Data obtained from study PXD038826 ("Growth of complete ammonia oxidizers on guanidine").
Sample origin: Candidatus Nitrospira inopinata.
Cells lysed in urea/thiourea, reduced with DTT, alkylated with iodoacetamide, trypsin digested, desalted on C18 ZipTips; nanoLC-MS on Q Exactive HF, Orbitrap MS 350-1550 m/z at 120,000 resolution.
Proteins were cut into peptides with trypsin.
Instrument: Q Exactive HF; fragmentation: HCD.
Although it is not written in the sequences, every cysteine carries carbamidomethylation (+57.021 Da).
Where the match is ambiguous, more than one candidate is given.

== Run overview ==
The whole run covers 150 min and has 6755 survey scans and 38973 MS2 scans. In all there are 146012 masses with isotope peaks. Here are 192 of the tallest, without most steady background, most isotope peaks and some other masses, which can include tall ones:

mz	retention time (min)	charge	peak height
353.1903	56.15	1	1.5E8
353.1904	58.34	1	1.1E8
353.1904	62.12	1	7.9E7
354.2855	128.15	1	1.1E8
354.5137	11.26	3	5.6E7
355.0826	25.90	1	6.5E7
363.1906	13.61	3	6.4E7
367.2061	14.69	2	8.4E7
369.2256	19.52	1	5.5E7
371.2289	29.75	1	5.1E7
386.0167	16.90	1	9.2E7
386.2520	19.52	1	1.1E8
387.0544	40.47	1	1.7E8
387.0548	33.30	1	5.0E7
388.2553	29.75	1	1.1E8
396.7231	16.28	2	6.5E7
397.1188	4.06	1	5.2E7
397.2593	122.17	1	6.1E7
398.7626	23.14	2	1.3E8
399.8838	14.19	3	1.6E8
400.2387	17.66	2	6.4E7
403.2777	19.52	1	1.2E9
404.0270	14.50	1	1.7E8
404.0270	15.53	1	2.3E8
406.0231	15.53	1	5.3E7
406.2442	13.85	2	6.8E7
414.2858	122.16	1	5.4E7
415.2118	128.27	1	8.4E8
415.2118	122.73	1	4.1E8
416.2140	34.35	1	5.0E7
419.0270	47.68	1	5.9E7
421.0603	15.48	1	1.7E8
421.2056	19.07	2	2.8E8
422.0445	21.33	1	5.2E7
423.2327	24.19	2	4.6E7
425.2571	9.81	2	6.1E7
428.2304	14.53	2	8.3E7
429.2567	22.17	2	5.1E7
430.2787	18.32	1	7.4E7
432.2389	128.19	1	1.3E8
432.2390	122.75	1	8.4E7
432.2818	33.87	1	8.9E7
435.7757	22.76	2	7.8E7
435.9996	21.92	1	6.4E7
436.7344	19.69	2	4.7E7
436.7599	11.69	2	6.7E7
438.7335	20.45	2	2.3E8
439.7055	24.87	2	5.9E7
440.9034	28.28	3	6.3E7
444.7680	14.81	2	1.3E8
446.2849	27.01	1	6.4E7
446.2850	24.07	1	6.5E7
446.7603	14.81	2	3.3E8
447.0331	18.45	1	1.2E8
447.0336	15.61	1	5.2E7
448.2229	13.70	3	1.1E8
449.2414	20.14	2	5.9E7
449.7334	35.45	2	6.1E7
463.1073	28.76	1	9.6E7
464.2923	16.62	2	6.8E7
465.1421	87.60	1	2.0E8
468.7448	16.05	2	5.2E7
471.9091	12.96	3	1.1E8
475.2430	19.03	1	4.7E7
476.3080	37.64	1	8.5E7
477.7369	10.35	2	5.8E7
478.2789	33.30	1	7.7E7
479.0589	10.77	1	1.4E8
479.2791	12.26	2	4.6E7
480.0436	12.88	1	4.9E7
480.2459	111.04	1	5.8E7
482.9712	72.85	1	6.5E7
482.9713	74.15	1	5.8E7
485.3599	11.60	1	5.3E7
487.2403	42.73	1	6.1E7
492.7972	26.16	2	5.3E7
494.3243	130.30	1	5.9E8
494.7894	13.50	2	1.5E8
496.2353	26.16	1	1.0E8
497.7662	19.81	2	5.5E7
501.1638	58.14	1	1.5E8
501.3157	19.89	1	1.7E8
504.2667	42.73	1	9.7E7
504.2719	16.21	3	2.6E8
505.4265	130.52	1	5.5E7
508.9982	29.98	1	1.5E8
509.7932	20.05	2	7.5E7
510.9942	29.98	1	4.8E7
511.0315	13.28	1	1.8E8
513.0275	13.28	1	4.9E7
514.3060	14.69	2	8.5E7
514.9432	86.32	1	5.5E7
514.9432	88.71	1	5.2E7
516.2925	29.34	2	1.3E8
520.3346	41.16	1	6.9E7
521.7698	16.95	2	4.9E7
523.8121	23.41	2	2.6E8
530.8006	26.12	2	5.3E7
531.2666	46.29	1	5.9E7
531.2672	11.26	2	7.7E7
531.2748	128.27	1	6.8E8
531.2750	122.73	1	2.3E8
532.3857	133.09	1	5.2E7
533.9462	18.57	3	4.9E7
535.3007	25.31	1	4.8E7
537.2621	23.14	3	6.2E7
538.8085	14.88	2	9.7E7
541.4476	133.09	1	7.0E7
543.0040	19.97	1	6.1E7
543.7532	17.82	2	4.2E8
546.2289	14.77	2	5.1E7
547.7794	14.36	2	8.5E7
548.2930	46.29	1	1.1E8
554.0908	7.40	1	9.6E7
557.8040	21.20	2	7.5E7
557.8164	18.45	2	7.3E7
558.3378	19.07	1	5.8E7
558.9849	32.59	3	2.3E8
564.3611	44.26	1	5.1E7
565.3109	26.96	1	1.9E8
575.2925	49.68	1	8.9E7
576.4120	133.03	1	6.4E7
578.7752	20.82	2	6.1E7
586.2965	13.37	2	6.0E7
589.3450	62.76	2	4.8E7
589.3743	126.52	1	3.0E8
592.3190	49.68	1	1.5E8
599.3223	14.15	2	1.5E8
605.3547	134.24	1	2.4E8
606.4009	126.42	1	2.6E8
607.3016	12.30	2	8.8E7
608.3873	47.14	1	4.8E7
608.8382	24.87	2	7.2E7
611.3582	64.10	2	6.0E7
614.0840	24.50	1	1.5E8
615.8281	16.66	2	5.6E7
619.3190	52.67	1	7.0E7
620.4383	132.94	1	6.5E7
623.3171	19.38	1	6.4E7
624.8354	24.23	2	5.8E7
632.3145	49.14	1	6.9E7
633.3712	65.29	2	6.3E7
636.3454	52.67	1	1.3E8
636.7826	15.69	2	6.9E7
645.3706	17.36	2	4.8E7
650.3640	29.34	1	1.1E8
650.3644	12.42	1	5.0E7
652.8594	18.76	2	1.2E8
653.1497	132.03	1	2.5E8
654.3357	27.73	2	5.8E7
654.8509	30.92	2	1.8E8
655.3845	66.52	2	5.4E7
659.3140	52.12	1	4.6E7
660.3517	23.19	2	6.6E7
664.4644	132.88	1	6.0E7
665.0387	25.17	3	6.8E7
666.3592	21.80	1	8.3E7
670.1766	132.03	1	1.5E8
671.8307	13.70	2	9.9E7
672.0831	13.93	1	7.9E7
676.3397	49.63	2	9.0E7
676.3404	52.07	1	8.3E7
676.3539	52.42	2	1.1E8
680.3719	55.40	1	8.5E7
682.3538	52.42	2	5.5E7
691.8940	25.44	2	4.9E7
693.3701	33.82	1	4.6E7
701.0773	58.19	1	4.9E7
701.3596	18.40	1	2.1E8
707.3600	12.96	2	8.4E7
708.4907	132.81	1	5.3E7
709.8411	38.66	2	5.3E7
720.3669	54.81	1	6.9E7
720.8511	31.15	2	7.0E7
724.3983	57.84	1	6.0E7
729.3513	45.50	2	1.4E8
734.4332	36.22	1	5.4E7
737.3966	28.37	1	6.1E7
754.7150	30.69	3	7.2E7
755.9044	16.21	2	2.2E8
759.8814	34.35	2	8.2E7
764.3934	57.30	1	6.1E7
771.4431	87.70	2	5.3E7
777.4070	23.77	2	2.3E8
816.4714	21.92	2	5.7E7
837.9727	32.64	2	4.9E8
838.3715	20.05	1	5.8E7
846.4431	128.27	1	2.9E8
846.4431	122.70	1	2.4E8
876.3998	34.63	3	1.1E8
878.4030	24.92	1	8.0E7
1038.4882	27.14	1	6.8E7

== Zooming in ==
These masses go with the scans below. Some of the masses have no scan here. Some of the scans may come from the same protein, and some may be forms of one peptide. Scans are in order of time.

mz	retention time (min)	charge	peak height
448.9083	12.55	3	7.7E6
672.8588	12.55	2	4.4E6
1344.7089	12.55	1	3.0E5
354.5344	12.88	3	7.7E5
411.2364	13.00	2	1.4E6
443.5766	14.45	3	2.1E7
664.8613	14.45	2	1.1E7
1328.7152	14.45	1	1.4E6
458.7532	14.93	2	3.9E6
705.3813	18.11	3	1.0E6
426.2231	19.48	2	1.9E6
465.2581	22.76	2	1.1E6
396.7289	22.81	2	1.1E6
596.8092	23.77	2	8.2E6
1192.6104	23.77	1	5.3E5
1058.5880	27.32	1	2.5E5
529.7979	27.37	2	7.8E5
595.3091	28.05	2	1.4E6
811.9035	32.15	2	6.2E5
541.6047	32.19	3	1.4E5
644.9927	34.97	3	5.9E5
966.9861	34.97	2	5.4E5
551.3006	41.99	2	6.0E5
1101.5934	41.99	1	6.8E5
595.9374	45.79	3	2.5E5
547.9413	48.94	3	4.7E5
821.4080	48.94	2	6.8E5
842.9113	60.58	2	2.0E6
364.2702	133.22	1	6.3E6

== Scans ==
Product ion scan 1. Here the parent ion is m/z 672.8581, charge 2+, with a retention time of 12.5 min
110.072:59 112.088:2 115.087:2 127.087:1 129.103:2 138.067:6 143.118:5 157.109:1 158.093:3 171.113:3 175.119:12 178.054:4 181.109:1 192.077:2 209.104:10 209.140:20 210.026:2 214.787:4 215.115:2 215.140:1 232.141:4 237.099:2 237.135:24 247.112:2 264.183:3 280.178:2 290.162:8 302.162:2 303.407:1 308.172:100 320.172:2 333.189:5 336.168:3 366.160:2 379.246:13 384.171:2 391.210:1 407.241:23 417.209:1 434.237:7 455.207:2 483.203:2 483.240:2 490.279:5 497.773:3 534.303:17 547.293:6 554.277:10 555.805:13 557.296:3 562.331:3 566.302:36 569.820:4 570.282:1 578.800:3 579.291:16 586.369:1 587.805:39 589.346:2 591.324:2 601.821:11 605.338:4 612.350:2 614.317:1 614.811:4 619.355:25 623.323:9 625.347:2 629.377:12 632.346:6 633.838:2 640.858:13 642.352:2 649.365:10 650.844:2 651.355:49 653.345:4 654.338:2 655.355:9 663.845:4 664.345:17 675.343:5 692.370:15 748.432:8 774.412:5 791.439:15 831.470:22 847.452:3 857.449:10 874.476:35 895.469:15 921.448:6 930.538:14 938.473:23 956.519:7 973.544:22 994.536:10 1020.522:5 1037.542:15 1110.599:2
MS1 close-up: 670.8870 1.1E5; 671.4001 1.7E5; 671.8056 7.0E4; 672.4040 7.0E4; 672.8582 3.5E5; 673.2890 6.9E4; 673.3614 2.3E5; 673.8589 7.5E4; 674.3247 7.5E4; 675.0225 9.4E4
Assigned peaks: 110.072: imm(H) | 112.088: imm(R-NH3) | 143.118: a2 | 157.109: y1-H2O | 158.093: y1-NH3 | 171.113: b2 | 175.119: y1 | 181.109: int. AH-CO | 209.104: int. AH | 209.140: int. HV-CO | 215.115: y2-NH3 | 232.141: y2 | 237.135: int. HV | 247.112: int. VM[Oxidation] | 280.178: a3 | 290.162: b3-H2O | 308.172: b3 | 333.189: y3 | 379.246: a4 | 384.171: int. HVM[Oxidation] | 407.241: b4 | 417.209: y4-NH3 | 434.237: y4 | 455.207: int. AHVM[Oxidation] | 483.240: int. HVM[Oxidation]V | 490.279: b5-CH4SO | 554.277: b5 | 555.805: y10-CH4SO++ | 557.296: b10++ | 578.800: y10-H2O++ | 579.291: y10-NH3++ | 587.805: y10++ | 589.346: b6-CH4SO | 591.324: y11-CH4SO++ | 605.338: y5 | 614.317: y11-H2O++ | 614.811: y11-NH3++ | 623.323: y11++ | 625.347: a6 | 640.858: parent-CH4SO++ | 653.345: b6 | 663.845: parent-H2O++ | 664.345: parent-NH3++ | 675.343: y6-NH3 | 692.370: y6 | 774.412: y7-NH3 | 791.439: y7 | 874.476: y8-CH4SO | 921.448: y8-NH3 | 938.473: y8 | 973.544: y9-CH4SO | 1020.522: y9-NH3 | 1037.542: y9 | 1110.599: y10-CH4SO
Best candidate: VAHVM[Oxidation]VSK[Carbamyl]TTGR [85%]; alternatively none of these [15%]

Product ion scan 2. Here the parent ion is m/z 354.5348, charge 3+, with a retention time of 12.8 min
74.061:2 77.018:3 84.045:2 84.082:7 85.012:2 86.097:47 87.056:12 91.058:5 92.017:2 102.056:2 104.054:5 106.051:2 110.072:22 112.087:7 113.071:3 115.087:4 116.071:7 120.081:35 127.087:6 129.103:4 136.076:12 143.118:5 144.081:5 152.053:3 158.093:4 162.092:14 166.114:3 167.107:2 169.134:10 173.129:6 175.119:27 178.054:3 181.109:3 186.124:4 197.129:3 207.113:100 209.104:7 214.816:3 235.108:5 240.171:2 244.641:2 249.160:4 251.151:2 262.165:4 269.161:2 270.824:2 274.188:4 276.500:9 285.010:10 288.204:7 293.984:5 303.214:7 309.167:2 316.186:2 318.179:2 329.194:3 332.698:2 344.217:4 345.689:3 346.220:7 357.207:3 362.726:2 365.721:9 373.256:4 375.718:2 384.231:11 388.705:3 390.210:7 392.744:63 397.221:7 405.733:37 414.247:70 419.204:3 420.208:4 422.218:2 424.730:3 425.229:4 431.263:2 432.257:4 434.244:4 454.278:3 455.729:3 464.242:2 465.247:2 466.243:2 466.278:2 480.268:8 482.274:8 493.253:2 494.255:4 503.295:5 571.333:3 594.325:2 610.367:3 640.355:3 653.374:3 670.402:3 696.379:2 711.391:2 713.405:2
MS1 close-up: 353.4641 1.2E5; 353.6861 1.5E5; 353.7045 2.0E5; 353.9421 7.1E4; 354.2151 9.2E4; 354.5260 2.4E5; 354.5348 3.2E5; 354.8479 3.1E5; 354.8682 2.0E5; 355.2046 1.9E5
Assigned peaks: 84.045: imm(E-H2O) | 84.082: imm(K-NH3) | 102.056: imm(E) | 112.087: imm(R-NH3) | 120.081: imm(F) | 158.093: y1-NH3 | 175.119: y1 | 262.165: y6+++ | 303.214: y2 | 344.217: y5++ | 384.231: y6-NH3++ | 392.744: y6++ | 414.247: y3-H2O | 432.257: y3 | 466.278: y7++ | 482.274: int. PVRE | 571.333: y4-NH3 | 610.367: int. PVREK | 670.402: y5-NH3
Best candidate: [Carbamyl]-SFPVREKR [55%]; alternatively SFPVREK[Carbamyl]R [30%]; alternatively none of these [15%]
These differ only in where the modification sits.

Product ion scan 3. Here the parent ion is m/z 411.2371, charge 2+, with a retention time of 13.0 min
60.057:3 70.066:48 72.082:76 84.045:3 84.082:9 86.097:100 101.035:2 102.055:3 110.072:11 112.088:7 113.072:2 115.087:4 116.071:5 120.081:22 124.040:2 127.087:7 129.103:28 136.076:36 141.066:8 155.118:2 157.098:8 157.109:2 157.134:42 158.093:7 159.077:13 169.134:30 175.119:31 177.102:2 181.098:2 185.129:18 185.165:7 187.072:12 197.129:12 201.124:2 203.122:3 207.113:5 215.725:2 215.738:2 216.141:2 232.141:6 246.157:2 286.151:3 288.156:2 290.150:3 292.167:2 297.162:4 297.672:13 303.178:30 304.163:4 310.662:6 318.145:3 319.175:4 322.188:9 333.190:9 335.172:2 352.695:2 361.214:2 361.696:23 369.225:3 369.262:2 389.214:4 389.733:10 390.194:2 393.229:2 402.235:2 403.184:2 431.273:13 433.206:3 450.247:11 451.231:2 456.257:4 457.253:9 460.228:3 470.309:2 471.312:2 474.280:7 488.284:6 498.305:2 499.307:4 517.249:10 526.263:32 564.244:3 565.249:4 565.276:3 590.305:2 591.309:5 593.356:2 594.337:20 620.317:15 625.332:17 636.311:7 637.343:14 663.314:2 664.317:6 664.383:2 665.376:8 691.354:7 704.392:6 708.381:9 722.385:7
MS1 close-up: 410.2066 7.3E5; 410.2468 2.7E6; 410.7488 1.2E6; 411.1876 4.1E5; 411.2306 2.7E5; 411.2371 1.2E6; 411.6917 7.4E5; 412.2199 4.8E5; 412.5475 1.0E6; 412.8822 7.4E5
Assigned peaks: 86.097: imm(L/I) | 112.088: imm(R-NH3) | 136.076: imm(Y) | 157.109: y1-H2O | 157.134: a2 | 158.093: y1-NH3 | 175.119: y1 | 185.129: b2 | 232.141: y2 | 286.151: y3-NH3 | 303.178: y3 | 310.662: y5-NH3++ | 319.175: y5++ | 402.235: parent-H2O++ | 457.253: y4-NH3 | 474.280: y4 | 620.317: y5-NH3 | 637.343: y5 | 691.354: y6-NH3 | 708.381: y6
Best candidate: LAYK[Carbamyl]AGR [85%]; alternatively none of these [15%]

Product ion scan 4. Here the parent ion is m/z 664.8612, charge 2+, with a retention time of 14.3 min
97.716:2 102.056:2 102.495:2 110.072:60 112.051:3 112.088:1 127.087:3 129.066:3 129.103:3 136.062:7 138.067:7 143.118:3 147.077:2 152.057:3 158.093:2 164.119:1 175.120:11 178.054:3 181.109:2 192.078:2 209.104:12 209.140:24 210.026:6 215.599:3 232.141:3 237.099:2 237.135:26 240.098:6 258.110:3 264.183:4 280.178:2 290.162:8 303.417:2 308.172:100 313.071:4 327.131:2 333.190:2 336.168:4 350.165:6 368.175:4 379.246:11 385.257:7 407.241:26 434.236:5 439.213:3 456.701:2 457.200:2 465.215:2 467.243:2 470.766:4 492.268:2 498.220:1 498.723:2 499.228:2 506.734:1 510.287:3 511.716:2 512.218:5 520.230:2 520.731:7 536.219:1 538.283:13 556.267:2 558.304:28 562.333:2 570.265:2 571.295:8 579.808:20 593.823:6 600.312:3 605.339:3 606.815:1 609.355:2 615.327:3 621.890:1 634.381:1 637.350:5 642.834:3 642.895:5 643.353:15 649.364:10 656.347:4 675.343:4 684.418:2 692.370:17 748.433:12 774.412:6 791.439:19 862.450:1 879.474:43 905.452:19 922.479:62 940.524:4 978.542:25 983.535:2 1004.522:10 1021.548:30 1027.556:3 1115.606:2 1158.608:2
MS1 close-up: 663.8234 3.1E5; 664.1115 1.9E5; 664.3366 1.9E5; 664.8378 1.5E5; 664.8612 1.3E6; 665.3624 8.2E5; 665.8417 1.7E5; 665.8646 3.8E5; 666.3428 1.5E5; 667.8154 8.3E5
Relative to scan 1, the neutral mass is about 15.99 Da lighter. Shared peaks include scan 1's b4, y1, y2, y3, y4, y5, y6 and y7. Moved by the same mass, divided by the ion's charge: scan 1's b5 to 538.283, b6 to 637.350, y8 to 922.479, y9 to 1021.548, y10++ to 579.808.
Assigned peaks: 110.072: imm(H) | 112.088: imm(R-NH3) | 143.118: a2 | 158.093: y1-NH3 | 175.120: y1 | 181.109: int. AH-CO | 209.104: int. AH | 209.140: int. HV-CO | 232.141: y2 | 237.135: int. HV | 280.178: a3 | 290.162: b3-H2O | 308.172: b3 | 333.190: y3 | 368.175: int. HVM | 379.246: a4 | 407.241: b4 | 434.236: y4 | 439.213: int. AHVM | 467.243: int. HVMV | 510.287: a5 | 538.283: b5 | 571.295: y10-NH3++ | 579.808: y10++ | 605.339: y5 | 606.815: y11-NH3++ | 609.355: a6 | 615.327: y11++ | 637.350: b6 | 656.347: parent-NH3++ | 675.343: y6-NH3 | 692.370: y6 | 774.412: y7-NH3 | 791.439: y7 | 905.452: y8-NH3 | 922.479: y8 | 1004.522: y9-NH3 | 1021.548: y9 | 1158.608: y10
Best candidate: VAHVMVSK[Carbamyl]TTGR [85%]; alternatively none of these [15%]

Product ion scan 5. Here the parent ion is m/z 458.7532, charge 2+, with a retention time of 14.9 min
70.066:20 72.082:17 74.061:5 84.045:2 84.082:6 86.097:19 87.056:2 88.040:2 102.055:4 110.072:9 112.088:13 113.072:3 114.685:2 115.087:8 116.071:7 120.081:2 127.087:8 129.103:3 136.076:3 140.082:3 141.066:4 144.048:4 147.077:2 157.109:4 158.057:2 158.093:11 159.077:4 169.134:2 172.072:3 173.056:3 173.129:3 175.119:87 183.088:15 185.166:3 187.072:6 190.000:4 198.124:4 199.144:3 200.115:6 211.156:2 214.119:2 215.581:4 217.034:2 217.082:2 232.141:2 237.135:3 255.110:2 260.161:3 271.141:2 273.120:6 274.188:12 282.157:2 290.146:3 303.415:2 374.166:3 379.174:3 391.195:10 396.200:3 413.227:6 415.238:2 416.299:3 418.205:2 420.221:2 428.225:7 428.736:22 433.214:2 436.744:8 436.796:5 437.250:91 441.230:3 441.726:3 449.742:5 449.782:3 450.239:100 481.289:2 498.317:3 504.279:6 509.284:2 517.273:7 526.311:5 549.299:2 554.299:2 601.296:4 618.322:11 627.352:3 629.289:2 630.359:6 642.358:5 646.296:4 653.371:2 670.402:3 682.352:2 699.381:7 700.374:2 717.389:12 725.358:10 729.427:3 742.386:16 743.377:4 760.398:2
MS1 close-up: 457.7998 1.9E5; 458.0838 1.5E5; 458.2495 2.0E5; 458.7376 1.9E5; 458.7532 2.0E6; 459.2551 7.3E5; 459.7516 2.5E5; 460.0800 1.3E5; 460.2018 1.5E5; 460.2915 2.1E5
Assigned peaks: 72.082: imm(V) | 74.061: imm(T) | 86.097: imm(L/I) | 87.056: imm(N) | 88.040: imm(D) | 112.088: imm(R-NH3) | 157.109: y1-H2O | 158.093: y1-NH3 | 175.119: y1 | 200.115: b1 | 214.119: int. VN | 217.082: int. TD | 273.120: y2-NH3 | 282.157: b2-NH3 | 290.146: y2 | 374.166: y3-NH3 | 391.195: y3 | 396.200: b3-NH3 | 413.227: b3 | 450.239: parent-NH3++ | 498.317: a4 | 504.279: y4 | 509.284: b4-NH3 | 526.311: b4 | 601.296: y5-NH3 | 618.322: y5 | 699.381: y6-H2O | 717.389: y6 | 725.358: b6-NH3 | 742.386: b6
Best candidate: [Carbamyl]-RVNITDR [90%]

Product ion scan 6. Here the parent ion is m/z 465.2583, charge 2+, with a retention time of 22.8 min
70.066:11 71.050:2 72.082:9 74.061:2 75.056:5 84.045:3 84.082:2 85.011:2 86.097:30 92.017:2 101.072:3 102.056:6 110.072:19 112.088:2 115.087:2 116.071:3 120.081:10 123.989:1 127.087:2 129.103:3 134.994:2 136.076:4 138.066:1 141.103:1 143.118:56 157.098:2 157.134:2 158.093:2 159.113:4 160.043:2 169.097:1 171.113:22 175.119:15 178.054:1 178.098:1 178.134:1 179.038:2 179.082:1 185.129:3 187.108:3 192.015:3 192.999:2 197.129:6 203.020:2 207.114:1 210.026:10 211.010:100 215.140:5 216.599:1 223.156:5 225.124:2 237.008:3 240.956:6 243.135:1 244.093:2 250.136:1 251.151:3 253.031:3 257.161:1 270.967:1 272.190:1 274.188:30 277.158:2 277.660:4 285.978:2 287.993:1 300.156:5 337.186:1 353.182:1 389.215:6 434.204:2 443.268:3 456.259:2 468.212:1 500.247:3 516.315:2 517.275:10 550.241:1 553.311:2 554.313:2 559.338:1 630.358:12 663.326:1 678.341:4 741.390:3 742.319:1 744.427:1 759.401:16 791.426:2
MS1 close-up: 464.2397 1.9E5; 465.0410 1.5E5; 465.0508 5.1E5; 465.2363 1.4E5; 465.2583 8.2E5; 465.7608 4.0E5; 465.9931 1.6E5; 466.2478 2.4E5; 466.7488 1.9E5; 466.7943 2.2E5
Assigned peaks: nothing assigned
Best candidate: not identified

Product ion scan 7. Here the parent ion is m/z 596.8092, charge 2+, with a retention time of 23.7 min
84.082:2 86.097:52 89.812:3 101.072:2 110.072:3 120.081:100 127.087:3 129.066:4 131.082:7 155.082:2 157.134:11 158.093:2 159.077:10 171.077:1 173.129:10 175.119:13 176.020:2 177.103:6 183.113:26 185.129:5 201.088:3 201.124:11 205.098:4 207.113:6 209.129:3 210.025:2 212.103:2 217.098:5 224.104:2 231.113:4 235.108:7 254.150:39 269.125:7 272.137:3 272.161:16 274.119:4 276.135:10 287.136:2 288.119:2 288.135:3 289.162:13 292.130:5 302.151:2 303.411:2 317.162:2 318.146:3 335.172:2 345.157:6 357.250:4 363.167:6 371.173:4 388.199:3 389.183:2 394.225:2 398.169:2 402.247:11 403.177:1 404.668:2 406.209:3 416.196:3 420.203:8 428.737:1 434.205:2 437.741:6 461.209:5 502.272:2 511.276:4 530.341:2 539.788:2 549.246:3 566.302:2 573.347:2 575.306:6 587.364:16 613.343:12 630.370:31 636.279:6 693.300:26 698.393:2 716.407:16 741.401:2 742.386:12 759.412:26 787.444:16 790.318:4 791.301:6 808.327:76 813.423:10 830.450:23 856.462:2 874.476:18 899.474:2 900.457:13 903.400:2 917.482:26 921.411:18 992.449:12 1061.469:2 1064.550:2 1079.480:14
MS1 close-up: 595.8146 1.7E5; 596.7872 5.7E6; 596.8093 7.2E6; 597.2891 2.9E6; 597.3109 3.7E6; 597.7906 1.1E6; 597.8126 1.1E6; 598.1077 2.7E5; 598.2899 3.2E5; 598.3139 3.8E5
Assigned peaks: 86.097: imm(L/I) | 101.072: a2 | 120.081: imm(F) | 129.066: b2 | 131.082: int. SA-CO | 158.093: y1-NH3 | 159.077: int. SA | 175.119: y1 | 177.103: int. GF-CO | 201.088: int. AE | 205.098: int. GF | 207.113: int. FS-CO | 217.098: int. FS-H2O | 235.108: int. FS | 272.137: y2-NH3 | 274.119: int. GFS-H2O | 276.135: b3 | 288.119: int. SAE | 289.162: y2 | 292.130: int. GFS | 335.172: a4 | 345.157: b4-H2O | 363.167: b4 | 402.247: y3 | 406.209: a5 | 416.196: b5-H2O | 434.205: b5 | 573.347: y4 | 613.343: y5-NH3 | 630.370: y5 | 741.401: y6-H2O | 742.386: y6-NH3 | 759.412: y6 | 813.423: y7-NH3 | 830.450: y7 | 899.474: y8-H2O | 900.457: y8-NH3 | 917.482: y8 | 1064.550: y9
Best candidate: AGFSAEGK[Carbamyl]LNR [90%]

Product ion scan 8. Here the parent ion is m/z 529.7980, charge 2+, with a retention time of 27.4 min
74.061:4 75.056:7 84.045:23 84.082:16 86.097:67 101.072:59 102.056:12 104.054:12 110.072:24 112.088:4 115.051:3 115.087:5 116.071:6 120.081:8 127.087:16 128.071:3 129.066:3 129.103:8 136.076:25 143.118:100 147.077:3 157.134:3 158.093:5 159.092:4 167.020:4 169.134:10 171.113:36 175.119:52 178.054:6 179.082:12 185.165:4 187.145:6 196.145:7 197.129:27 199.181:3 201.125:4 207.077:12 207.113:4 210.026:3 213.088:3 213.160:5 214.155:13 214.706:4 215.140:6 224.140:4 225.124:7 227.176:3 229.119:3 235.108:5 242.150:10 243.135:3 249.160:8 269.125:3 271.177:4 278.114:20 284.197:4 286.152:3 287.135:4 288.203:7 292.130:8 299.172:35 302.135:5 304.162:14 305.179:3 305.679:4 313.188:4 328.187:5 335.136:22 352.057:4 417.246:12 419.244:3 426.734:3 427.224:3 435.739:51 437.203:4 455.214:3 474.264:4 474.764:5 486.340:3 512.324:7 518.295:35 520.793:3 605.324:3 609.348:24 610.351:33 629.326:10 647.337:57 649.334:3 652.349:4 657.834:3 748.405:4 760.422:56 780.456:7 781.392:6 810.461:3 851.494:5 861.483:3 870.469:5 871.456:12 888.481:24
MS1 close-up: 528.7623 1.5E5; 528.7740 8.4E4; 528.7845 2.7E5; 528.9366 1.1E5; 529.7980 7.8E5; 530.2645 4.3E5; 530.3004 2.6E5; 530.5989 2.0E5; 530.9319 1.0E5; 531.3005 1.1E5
Assigned peaks: 74.061: imm(T) | 84.045: imm(E-H2O) | 86.097: imm(L/I) | 101.072: imm(Q) | 102.056: imm(E) | 112.088: imm(R-NH3) | 143.118: a2 | 158.093: y1-NH3 | 171.113: b2 | 175.119: y1 | 187.145: int. TI-CO | 197.129: int. TI-H2O | 214.155: int. IQ-CO | 215.140: int. TI | 225.124: int. IE-H2O | 242.150: int. IQ | 243.135: int. IE | 271.177: a3 | 286.152: y2-H2O | 287.135: y2-NH3 | 299.172: b3 | 304.162: y2 | 417.246: y3 | 435.739: y7-H2O++ | 518.295: y4 | 520.793: parent-H2O++ | 629.326: y5-H2O | 647.337: y5 | 760.422: y6 | 870.469: y7-H2O | 871.456: y7-NH3 | 888.481: y7
Best candidate: GIQIETIER [99%]

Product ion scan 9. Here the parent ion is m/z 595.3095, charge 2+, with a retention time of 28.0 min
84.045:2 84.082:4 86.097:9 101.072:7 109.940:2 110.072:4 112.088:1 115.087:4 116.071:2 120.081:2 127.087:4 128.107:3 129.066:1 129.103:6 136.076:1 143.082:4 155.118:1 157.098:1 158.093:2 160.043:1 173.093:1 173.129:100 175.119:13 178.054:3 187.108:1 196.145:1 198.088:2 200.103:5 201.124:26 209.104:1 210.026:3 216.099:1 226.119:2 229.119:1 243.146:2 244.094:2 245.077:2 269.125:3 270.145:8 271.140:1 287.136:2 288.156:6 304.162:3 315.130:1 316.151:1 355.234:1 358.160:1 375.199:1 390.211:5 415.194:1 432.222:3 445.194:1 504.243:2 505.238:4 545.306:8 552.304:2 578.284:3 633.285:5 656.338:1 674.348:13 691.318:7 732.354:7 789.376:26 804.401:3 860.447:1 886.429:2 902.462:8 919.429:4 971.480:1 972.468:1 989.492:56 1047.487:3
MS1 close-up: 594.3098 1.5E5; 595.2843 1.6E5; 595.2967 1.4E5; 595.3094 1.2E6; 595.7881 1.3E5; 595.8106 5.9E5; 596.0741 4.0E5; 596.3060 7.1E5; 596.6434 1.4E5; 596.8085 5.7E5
Assigned peaks: 84.045: imm(E-H2O) | 86.097: imm(L/I) | 101.072: imm(Q) | 112.088: imm(R-NH3) | 158.093: y1-NH3 | 173.129: a2 | 175.119: y1 | 187.108: int. VS | 201.124: b2 | 229.119: int. ID | 245.077: int. DE | 270.145: b3-H2O | 287.136: y2-NH3 | 288.156: b3 | 304.162: y2 | 316.151: int. SID | 358.160: int. IDE | 415.194: y3-NH3 | 432.222: y3 | 445.194: int. SIDE | 545.306: y4 | 656.338: y5-H2O | 674.348: y5 | 789.376: y6 | 902.462: y7 | 971.480: y8-H2O | 972.468: y8-NH3 | 989.492: y8
Best candidate: TVSIDELQER [99%]

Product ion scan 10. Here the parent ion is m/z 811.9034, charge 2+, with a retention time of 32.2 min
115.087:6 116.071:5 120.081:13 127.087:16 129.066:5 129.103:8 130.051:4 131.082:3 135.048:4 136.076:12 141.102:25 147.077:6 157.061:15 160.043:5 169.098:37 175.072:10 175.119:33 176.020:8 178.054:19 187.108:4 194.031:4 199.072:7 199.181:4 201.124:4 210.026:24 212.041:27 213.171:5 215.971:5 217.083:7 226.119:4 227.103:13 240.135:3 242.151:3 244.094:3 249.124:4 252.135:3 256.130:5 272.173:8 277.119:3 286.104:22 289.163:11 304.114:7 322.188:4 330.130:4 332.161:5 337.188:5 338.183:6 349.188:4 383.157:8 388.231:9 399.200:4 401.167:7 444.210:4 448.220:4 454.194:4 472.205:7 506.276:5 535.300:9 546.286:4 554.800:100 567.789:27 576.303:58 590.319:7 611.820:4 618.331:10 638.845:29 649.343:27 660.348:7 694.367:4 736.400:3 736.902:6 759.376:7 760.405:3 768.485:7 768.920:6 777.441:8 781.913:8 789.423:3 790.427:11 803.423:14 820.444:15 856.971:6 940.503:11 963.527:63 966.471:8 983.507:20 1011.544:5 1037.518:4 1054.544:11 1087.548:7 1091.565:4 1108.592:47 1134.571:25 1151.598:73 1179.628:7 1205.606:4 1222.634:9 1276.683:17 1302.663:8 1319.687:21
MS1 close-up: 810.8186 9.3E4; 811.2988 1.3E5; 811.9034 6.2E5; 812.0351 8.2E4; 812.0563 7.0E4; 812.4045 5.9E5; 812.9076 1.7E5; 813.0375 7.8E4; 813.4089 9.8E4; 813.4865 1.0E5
Assigned peaks: 120.081: imm(F) | 136.076: imm(Y) | 141.102: int. PA-CO | 147.077: a2 | 157.061: b2-H2O | 169.098: int. PA | 175.072: b2 | 175.119: y1 | 199.072: int. SE-H2O | 217.083: int. SE | 227.103: int. EP | 240.135: int. APA | 286.104: b3-H2O | 289.163: y2 | 304.114: b3 | 332.161: int. PAY | 337.188: int. PAPA | 383.157: b4-H2O | 388.231: y3 | 401.167: b4 | 444.210: a5 | 454.194: b5-H2O | 472.205: b5 | 535.300: y4 | 567.789: y9-NH3++ | 576.303: y9++ | 611.820: y10++ | 649.343: y5 | 660.348: y11++ | 759.376: y13-H2O++ | 803.423: y6-NH3 | 820.444: y6 | 983.507: y7 | 1037.518: y8-NH3 | 1054.544: y8 | 1134.571: y9-NH3 | 1151.598: y9 | 1205.606: y10-NH3 | 1222.634: y10 | 1302.663: y11-NH3 | 1319.687: y11
Best candidate: SSEPAPAYK[Carbamyl]NFVNR [90%]

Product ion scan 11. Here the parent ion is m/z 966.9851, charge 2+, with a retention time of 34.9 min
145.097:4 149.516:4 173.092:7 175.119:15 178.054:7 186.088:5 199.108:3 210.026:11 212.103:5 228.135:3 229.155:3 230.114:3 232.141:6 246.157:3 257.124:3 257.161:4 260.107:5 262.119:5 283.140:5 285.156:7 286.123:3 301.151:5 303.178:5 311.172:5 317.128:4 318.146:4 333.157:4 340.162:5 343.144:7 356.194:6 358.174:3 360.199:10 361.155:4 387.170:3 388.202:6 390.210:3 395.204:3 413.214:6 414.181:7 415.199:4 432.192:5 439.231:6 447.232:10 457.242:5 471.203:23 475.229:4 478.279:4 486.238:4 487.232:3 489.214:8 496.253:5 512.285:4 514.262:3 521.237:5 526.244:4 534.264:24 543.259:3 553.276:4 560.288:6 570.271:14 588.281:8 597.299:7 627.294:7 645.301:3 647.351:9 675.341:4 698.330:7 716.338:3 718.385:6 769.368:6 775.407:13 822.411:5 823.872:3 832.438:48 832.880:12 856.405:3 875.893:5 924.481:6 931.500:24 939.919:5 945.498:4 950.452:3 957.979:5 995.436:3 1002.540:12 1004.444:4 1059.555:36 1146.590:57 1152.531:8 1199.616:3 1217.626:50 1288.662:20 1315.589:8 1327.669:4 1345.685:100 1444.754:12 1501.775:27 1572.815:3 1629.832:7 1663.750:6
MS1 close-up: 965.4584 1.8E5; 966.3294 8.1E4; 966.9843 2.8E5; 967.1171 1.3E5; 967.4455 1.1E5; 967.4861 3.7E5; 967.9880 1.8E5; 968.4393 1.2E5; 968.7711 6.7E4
Assigned peaks: 145.097: a2 | 173.092: b2 | 175.119: y1 | 186.088: int. GAG | 212.103: int. AAS-H2O | 228.135: int. AGV | 230.114: int. AAS | 232.141: y2 | 260.107: int. AMG | 285.156: int. GAGV | 286.123: b3-H2O | 303.178: y3 | 317.128: int. MGAG | 343.144: b4-H2O | 361.155: b4 | 390.210: y4 | 414.181: b5-H2O | 432.192: b5 | 447.232: y5 | 471.203: b6-H2O | 489.214: b6 | 534.264: y6 | 560.288: a7 | 570.271: b7-H2O | 588.281: b7 | 627.294: b8-H2O | 645.301: b8 | 647.351: y7 | 698.330: b9-H2O | 716.338: b9 | 718.385: y8 | 769.368: b10-H2O | 775.407: y9 | 856.405: b11-H2O | 931.500: y11 | 957.979: parent-H2O++ | 1002.540: y12 | 1059.555: y13 | 1146.590: y14 | 1199.616: y15-H2O | 1217.626: y15 | 1288.662: y16 | 1327.669: y17-H2O | 1345.685: y17 | 1444.754: y18 | 1501.775: y19 | 1572.815: y20 | 1629.832: y21
Best candidate: TAMGAGVGAASGAVGGAISGSAGR [99%]

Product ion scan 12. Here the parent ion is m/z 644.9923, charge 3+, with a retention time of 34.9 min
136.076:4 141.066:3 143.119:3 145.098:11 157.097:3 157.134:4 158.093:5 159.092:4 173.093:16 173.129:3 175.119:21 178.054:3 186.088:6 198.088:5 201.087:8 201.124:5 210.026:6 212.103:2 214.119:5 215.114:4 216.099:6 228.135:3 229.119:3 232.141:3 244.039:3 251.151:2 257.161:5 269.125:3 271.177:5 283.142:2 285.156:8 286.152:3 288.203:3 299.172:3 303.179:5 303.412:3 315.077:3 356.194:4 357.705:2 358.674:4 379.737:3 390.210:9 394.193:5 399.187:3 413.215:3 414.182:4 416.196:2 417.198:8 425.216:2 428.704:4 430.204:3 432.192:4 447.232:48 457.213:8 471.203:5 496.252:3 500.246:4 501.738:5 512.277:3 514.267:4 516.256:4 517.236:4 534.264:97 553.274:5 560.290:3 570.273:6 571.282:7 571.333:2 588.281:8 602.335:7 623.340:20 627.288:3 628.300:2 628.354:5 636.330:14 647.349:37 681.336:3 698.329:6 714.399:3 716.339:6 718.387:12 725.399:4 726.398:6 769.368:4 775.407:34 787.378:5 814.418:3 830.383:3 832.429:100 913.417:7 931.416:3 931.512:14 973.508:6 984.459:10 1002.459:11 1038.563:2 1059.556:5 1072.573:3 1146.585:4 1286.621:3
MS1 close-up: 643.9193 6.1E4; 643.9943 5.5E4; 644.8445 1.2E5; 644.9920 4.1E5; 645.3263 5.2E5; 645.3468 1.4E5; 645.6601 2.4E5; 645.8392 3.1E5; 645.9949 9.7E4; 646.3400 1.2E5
Same neutral mass as scan 11, at another charge and at about the same time. Recurring here: that scan's y4, y5, y6, y7, y8, y9, y13 and y14.
Assigned peaks: 145.098: a2 | 157.097: int. GV | 158.093: y1-NH3 | 173.093: b2 | 173.129: int. IS-CO | 175.119: y1 | 186.088: int. GAG | 198.088: int. ASG-H2O | 201.124: int. IS | 214.119: int. GVG | 215.114: y2-NH3 | 216.099: int. ASG | 228.135: int. AGV | 232.141: y2 | 285.156: int. GAGV | 286.152: y3-NH3 | 299.172: int. VGAA | 303.179: y3 | 390.210: y4 | 414.182: b5-H2O | 430.204: y5-NH3 | 432.192: b5 | 447.232: y5 | 471.203: b6-H2O | 516.256: y6-H2O | 517.236: y6-NH3 | 534.264: y6 | 560.290: a7 | 570.273: b7-H2O | 588.281: b7 | 627.288: b8-H2O | 647.349: y7 | 698.329: b9-H2O | 716.339: b9 | 718.387: y8 | 769.368: b10-H2O | 775.407: y9 | 787.378: b10 | 814.418: y10-H2O | 832.429: y10 | 913.417: b12-H2O | 984.459: b13-H2O | 1059.556: y13 | 1146.585: y14 | 1286.621: b17
Best candidate: TAMGAGVGAASGAVGGAISGSAGR [99%]

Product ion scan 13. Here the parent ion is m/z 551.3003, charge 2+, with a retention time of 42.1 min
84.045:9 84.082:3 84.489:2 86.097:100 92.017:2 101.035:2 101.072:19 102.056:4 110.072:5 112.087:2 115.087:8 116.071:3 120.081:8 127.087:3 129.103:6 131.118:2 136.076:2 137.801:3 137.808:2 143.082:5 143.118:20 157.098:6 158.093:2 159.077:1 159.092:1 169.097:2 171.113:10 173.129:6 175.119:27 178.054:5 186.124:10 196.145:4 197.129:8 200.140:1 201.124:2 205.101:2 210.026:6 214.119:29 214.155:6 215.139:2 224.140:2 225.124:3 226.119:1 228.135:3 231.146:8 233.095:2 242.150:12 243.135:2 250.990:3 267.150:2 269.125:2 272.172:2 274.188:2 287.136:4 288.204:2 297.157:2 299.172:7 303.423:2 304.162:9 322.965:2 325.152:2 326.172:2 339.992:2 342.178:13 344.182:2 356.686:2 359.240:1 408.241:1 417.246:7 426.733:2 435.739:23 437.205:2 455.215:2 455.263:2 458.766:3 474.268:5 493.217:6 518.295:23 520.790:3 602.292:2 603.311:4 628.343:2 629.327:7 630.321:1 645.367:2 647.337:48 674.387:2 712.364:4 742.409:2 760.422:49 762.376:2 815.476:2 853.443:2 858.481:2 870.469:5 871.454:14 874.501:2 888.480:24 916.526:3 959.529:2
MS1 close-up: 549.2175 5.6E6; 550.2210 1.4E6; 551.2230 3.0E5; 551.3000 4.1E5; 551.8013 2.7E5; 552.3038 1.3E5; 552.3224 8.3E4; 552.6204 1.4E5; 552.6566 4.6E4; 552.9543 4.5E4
Against scan 8, this peptide measures about 43.00 Da heavier. The peaks in common include that scan's y1, y2, y3, y4, y5, y6 and y7. Shifted by that mass: scan 8's b2 to 214.119, b3 to 342.178.
Assigned peaks: 84.045: imm(E-H2O) | 86.097: imm(L/I) | 101.035: b1 | 101.072: imm(Q) | 102.056: imm(E) | 112.087: imm(R-NH3) | 158.093: y1-NH3 | 175.119: y1 | 186.124: a2 | 197.129: int. TI-H2O | 214.119: b2 | 214.155: int. IQ-CO | 215.139: int. TI | 225.124: int. IE-H2O | 242.150: int. IQ | 243.135: int. IE | 287.136: y2-NH3 | 304.162: y2 | 325.152: b3-NH3 | 326.172: int. IET-H2O | 342.178: b3 | 344.182: int. IET | 417.246: y3 | 435.739: y7-H2O++ | 455.263: b4 | 518.295: y4 | 629.327: y5-H2O | 647.337: y5 | 742.409: y6-H2O | 760.422: y6 | 870.469: y7-H2O | 871.454: y7-NH3 | 888.480: y7
Best candidate: [Carbamyl]-GIQIETIER [85%]; alternatively none of these [15%]

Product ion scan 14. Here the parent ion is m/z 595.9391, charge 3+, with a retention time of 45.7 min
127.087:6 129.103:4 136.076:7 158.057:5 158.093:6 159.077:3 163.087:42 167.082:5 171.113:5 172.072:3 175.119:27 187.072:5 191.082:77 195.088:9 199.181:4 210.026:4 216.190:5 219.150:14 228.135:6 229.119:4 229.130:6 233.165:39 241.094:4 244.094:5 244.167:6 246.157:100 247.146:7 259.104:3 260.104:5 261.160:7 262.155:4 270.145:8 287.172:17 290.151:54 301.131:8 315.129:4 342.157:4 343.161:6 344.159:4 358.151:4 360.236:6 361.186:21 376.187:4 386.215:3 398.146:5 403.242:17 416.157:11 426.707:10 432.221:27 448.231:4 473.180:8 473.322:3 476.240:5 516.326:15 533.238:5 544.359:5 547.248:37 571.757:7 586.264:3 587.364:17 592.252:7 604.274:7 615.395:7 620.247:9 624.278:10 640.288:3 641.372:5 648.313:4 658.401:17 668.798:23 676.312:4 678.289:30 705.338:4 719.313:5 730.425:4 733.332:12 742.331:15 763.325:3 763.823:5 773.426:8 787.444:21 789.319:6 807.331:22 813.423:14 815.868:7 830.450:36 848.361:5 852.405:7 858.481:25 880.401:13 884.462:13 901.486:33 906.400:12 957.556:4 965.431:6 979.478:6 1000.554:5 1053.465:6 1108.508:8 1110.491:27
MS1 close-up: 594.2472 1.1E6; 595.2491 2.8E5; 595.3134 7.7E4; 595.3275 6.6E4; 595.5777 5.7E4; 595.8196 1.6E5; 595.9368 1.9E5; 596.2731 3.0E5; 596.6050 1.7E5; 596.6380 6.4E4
Assigned peaks: 136.076: imm(Y) | 158.093: y1-NH3 | 175.119: y1 | 229.130: y2-NH3 | 233.165: a2 | 246.157: y2 | 261.160: b2 | 342.157: int. HGF | 344.159: y3-NH3 | 358.151: int. YHG | 361.186: y3 | 376.187: b3 | 416.157: int. DYH | 432.221: y4 | 473.180: int. DYHG | 547.248: y5 | 624.278: y11++ | 648.313: a5 | 676.312: b5 | 678.289: y6 | 705.338: a6 | 733.332: b6 | 763.325: y13++ | 763.823: y13++ isotope | 789.319: y7-H2O | 807.331: y7 | 852.405: a7 | 880.401: b7 | 906.400: y8 | 979.478: b8 | 1053.465: y9 | 1108.508: b9 | 1110.491: y10
Best candidate: FLDYHGFVEMDADAR [99%]

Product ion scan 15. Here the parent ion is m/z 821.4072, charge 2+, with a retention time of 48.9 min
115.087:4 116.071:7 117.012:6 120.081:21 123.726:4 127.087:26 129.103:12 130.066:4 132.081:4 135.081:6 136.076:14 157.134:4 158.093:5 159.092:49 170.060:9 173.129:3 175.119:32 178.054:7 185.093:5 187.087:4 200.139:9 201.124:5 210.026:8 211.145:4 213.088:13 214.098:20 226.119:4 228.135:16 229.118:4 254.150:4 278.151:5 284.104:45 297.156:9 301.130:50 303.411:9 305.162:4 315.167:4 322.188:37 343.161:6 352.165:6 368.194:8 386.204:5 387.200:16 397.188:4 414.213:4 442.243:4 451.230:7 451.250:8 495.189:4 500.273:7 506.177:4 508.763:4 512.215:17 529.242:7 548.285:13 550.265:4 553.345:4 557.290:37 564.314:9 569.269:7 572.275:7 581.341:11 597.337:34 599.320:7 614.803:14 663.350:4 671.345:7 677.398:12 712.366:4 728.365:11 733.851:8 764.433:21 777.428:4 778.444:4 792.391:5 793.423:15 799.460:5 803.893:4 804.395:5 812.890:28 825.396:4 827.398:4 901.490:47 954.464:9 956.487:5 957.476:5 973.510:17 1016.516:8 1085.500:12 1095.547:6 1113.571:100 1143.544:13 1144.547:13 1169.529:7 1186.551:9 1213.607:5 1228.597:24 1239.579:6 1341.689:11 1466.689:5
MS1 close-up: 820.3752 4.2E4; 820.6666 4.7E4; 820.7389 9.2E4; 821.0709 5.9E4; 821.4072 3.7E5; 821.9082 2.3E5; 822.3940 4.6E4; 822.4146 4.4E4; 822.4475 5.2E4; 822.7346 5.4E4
Assigned peaks: 120.081: imm(F) | 158.093: y1-NH3 | 159.092: imm(W) | 173.129: int. SL-CO | 175.119: y1 | 185.093: int. DP-CO | 200.139: int. NI-CO | 201.124: int. SL | 213.088: int. DP | 228.135: int. NI | 229.118: int. ID | 284.104: b2-NH3 | 301.130: b2 | 305.162: y2-NH3 | 322.188: y2 | 343.161: int. NID | 397.188: b3-NH3 | 414.213: b3 | 442.243: y7-H2O++ | 451.230: y3 | 451.250: y7++ | 508.763: y8++ | 512.215: b4-NH3 | 529.242: b4 | 548.285: y9-H2O++ | 550.265: int. PDHSL | 557.290: y9++ | 564.314: y4 | 614.803: y10++ | 663.350: int. PDHSLI | 671.345: y11++ | 677.398: y5 | 728.365: y12++ | 764.433: y6 | 812.890: parent-NH3++ | 901.490: y7 | 1016.516: y8 | 1113.571: y9 | 1228.597: y10 | 1341.689: y11
Best candidate: WNIDPDHSLIEFR [99%]

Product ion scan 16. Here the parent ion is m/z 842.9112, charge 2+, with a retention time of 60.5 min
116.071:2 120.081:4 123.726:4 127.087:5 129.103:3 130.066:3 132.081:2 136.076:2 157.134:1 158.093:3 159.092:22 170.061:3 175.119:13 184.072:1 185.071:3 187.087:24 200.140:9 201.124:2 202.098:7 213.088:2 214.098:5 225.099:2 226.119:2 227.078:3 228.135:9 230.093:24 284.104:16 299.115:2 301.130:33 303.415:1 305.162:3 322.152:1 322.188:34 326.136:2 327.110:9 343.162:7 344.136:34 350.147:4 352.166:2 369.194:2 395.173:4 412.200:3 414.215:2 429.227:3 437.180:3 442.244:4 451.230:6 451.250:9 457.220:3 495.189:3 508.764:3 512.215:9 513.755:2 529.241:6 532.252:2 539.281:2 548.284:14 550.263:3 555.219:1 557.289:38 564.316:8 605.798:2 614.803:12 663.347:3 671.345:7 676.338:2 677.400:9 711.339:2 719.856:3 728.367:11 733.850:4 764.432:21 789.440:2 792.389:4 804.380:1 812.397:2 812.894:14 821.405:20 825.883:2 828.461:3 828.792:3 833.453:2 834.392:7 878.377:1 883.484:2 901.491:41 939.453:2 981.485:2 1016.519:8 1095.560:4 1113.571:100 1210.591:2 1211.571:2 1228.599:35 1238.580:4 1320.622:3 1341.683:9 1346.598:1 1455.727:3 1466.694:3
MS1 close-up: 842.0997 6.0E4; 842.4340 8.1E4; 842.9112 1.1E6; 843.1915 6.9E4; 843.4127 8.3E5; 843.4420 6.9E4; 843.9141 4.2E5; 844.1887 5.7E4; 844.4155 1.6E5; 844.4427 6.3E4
Relative to scan 15, the neutral mass is about 43.01 Da heavier. The peaks in common include that scan's y8++, y9, y9++, y10, y10++, y11, y11++ and y12++. Moved by the same mass: scan 15's b2 to 344.136, b3 to 457.220.
Assigned peaks: 120.081: imm(F) | 158.093: y1-NH3 | 159.092: imm(W) | 175.119: y1 | 200.140: int. NI-CO | 201.124: int. SL | 202.098: a1 | 213.088: int. DP | 225.099: int. HS | 228.135: int. NI | 230.093: b1 | 305.162: y2-NH3 | 322.188: y2 | 327.110: b2-NH3 | 343.162: int. NID | 344.136: b2 | 350.147: int. PDH | 429.227: a3 | 437.180: int. PDHS | 442.244: y7-H2O++ | 451.230: y3 | 451.250: y7++ | 457.220: b3 | 508.764: y8++ | 548.284: y9-H2O++ | 550.263: int. PDHSL | 555.219: b4-NH3 | 557.289: y9++ | 564.316: y4 | 605.798: y10-H2O++ | 614.803: y10++ | 663.347: int. PDHSLI | 671.345: y11++ | 677.400: y5 | 719.856: y12-NH3++ | 728.367: y12++ | 764.432: y6 | 834.392: parent-NH3++ | 883.484: y7-H2O | 901.491: y7 | 1016.519: y8 | 1095.560: y9-H2O | 1113.571: y9 | 1210.591: y10-H2O | 1211.571: y10-NH3 | 1228.599: y10 | 1341.683: y11 | 1346.598: b11-NH3 | 1455.727: y12
Best candidate: [Carbamyl]-WNIDPDHSLIEFR [85%]; alternatively none of these [15%]

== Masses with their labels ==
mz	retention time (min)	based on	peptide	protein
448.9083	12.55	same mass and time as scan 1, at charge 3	VAHVM[Oxidation]VSK[Carbamyl]TTGR	Lipid/polyisoprenoid-binding YceI-like domain-containing protein (A0A0S4KRI4)
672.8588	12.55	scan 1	VAHVM[Oxidation]VSK[Carbamyl]TTGR	Lipid/polyisoprenoid-binding YceI-like domain-containing protein (A0A0S4KRI4)
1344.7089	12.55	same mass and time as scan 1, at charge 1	VAHVM[Oxidation]VSK[Carbamyl]TTGR	Lipid/polyisoprenoid-binding YceI-like domain-containing protein (A0A0S4KRI4)
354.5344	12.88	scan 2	[Carbamyl]-SFPVREKR (site uncertain)	nuoI
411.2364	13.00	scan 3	LAYK[Carbamyl]AGR	thiG
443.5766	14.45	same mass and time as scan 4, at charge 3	VAHVMVSK[Carbamyl]TTGR	Lipid/polyisoprenoid-binding YceI-like domain-containing protein (A0A0S4KRI4)
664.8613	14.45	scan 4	VAHVMVSK[Carbamyl]TTGR	Lipid/polyisoprenoid-binding YceI-like domain-containing protein (A0A0S4KRI4)
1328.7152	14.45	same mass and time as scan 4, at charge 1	VAHVMVSK[Carbamyl]TTGR	Lipid/polyisoprenoid-binding YceI-like domain-containing protein (A0A0S4KRI4)
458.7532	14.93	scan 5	[Carbamyl]-RVNITDR	thiG
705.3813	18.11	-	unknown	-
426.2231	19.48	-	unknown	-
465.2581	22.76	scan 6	unknown	-
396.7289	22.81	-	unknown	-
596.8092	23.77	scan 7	AGFSAEGK[Carbamyl]LNR	Lipid/polyisoprenoid-binding YceI-like domain-containing protein (A0A0S4KRI4)
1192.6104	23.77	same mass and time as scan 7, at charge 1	AGFSAEGK[Carbamyl]LNR	Lipid/polyisoprenoid-binding YceI-like domain-containing protein (A0A0S4KRI4)
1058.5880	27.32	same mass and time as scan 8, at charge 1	GIQIETIER	pheT
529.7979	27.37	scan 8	GIQIETIER	pheT
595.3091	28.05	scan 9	TVSIDELQER	pheT
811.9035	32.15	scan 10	SSEPAPAYK[Carbamyl]NFVNR	Glycine-zipper-containing OmpA-like membrane domain-containing protein (A0A0S4KS44)
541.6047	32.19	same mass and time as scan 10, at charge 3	SSEPAPAYK[Carbamyl]NFVNR	Glycine-zipper-containing OmpA-like membrane domain-containing protein (A0A0S4KS44)
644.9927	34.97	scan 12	TAMGAGVGAASGAVGGAISGSAGR	Glycine-zipper-containing OmpA-like membrane domain-containing protein (A0A0S4KS44)
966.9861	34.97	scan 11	TAMGAGVGAASGAVGGAISGSAGR	Glycine-zipper-containing OmpA-like membrane domain-containing protein (A0A0S4KS44)
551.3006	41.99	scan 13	[Carbamyl]-GIQIETIER	pheT
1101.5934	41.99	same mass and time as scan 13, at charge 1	[Carbamyl]-GIQIETIER	pheT
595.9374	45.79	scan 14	FLDYHGFVEMDADAR	Lipid/polyisoprenoid-binding YceI-like domain-containing protein (A0A0S4KRI4)
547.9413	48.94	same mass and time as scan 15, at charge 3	WNIDPDHSLIEFR	Lipid/polyisoprenoid-binding YceI-like domain-containing protein (A0A0S4KRI4)
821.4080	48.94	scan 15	WNIDPDHSLIEFR	Lipid/polyisoprenoid-binding YceI-like domain-containing protein (A0A0S4KRI4)
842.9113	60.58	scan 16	[Carbamyl]-WNIDPDHSLIEFR	Lipid/polyisoprenoid-binding YceI-like domain-containing protein (A0A0S4KRI4)
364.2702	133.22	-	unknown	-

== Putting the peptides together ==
- Scans 1, 4, 7, 14, 15 and 16: 4 peptides of Lipid/polyisoprenoid-binding YceI-like domain-containing protein (NITINOP_1654, A0A0S4KRI4, Candidatus Nitrospira). These scans cover residues 34-73 and 160-170 of its 205 residues.
- Scans 3 and 5: 2 peptides of Thiazole synthase (thiG, A0A0S4KUZ4, Candidatus Nitrospira). These scans cover residues 48-54 and 234-240 of its 257 residues.
- Scans 8, 9 and 13: 2 peptides of phenylalanine--tRNA ligase (pheT, A0A0S4KR47, Candidatus Nitrospira). These scans cover residues 23-32 and 295-303 of its 571 residues.
- Scans 10, 11 and 12: 2 peptides of Glycine-zipper-containing OmpA-like membrane domain-containing protein (NITINOP_0180, A0A0S4KS44, Candidatus Nitrospira). These scans cover residues 71-94 and 119-132 of its 145 residues.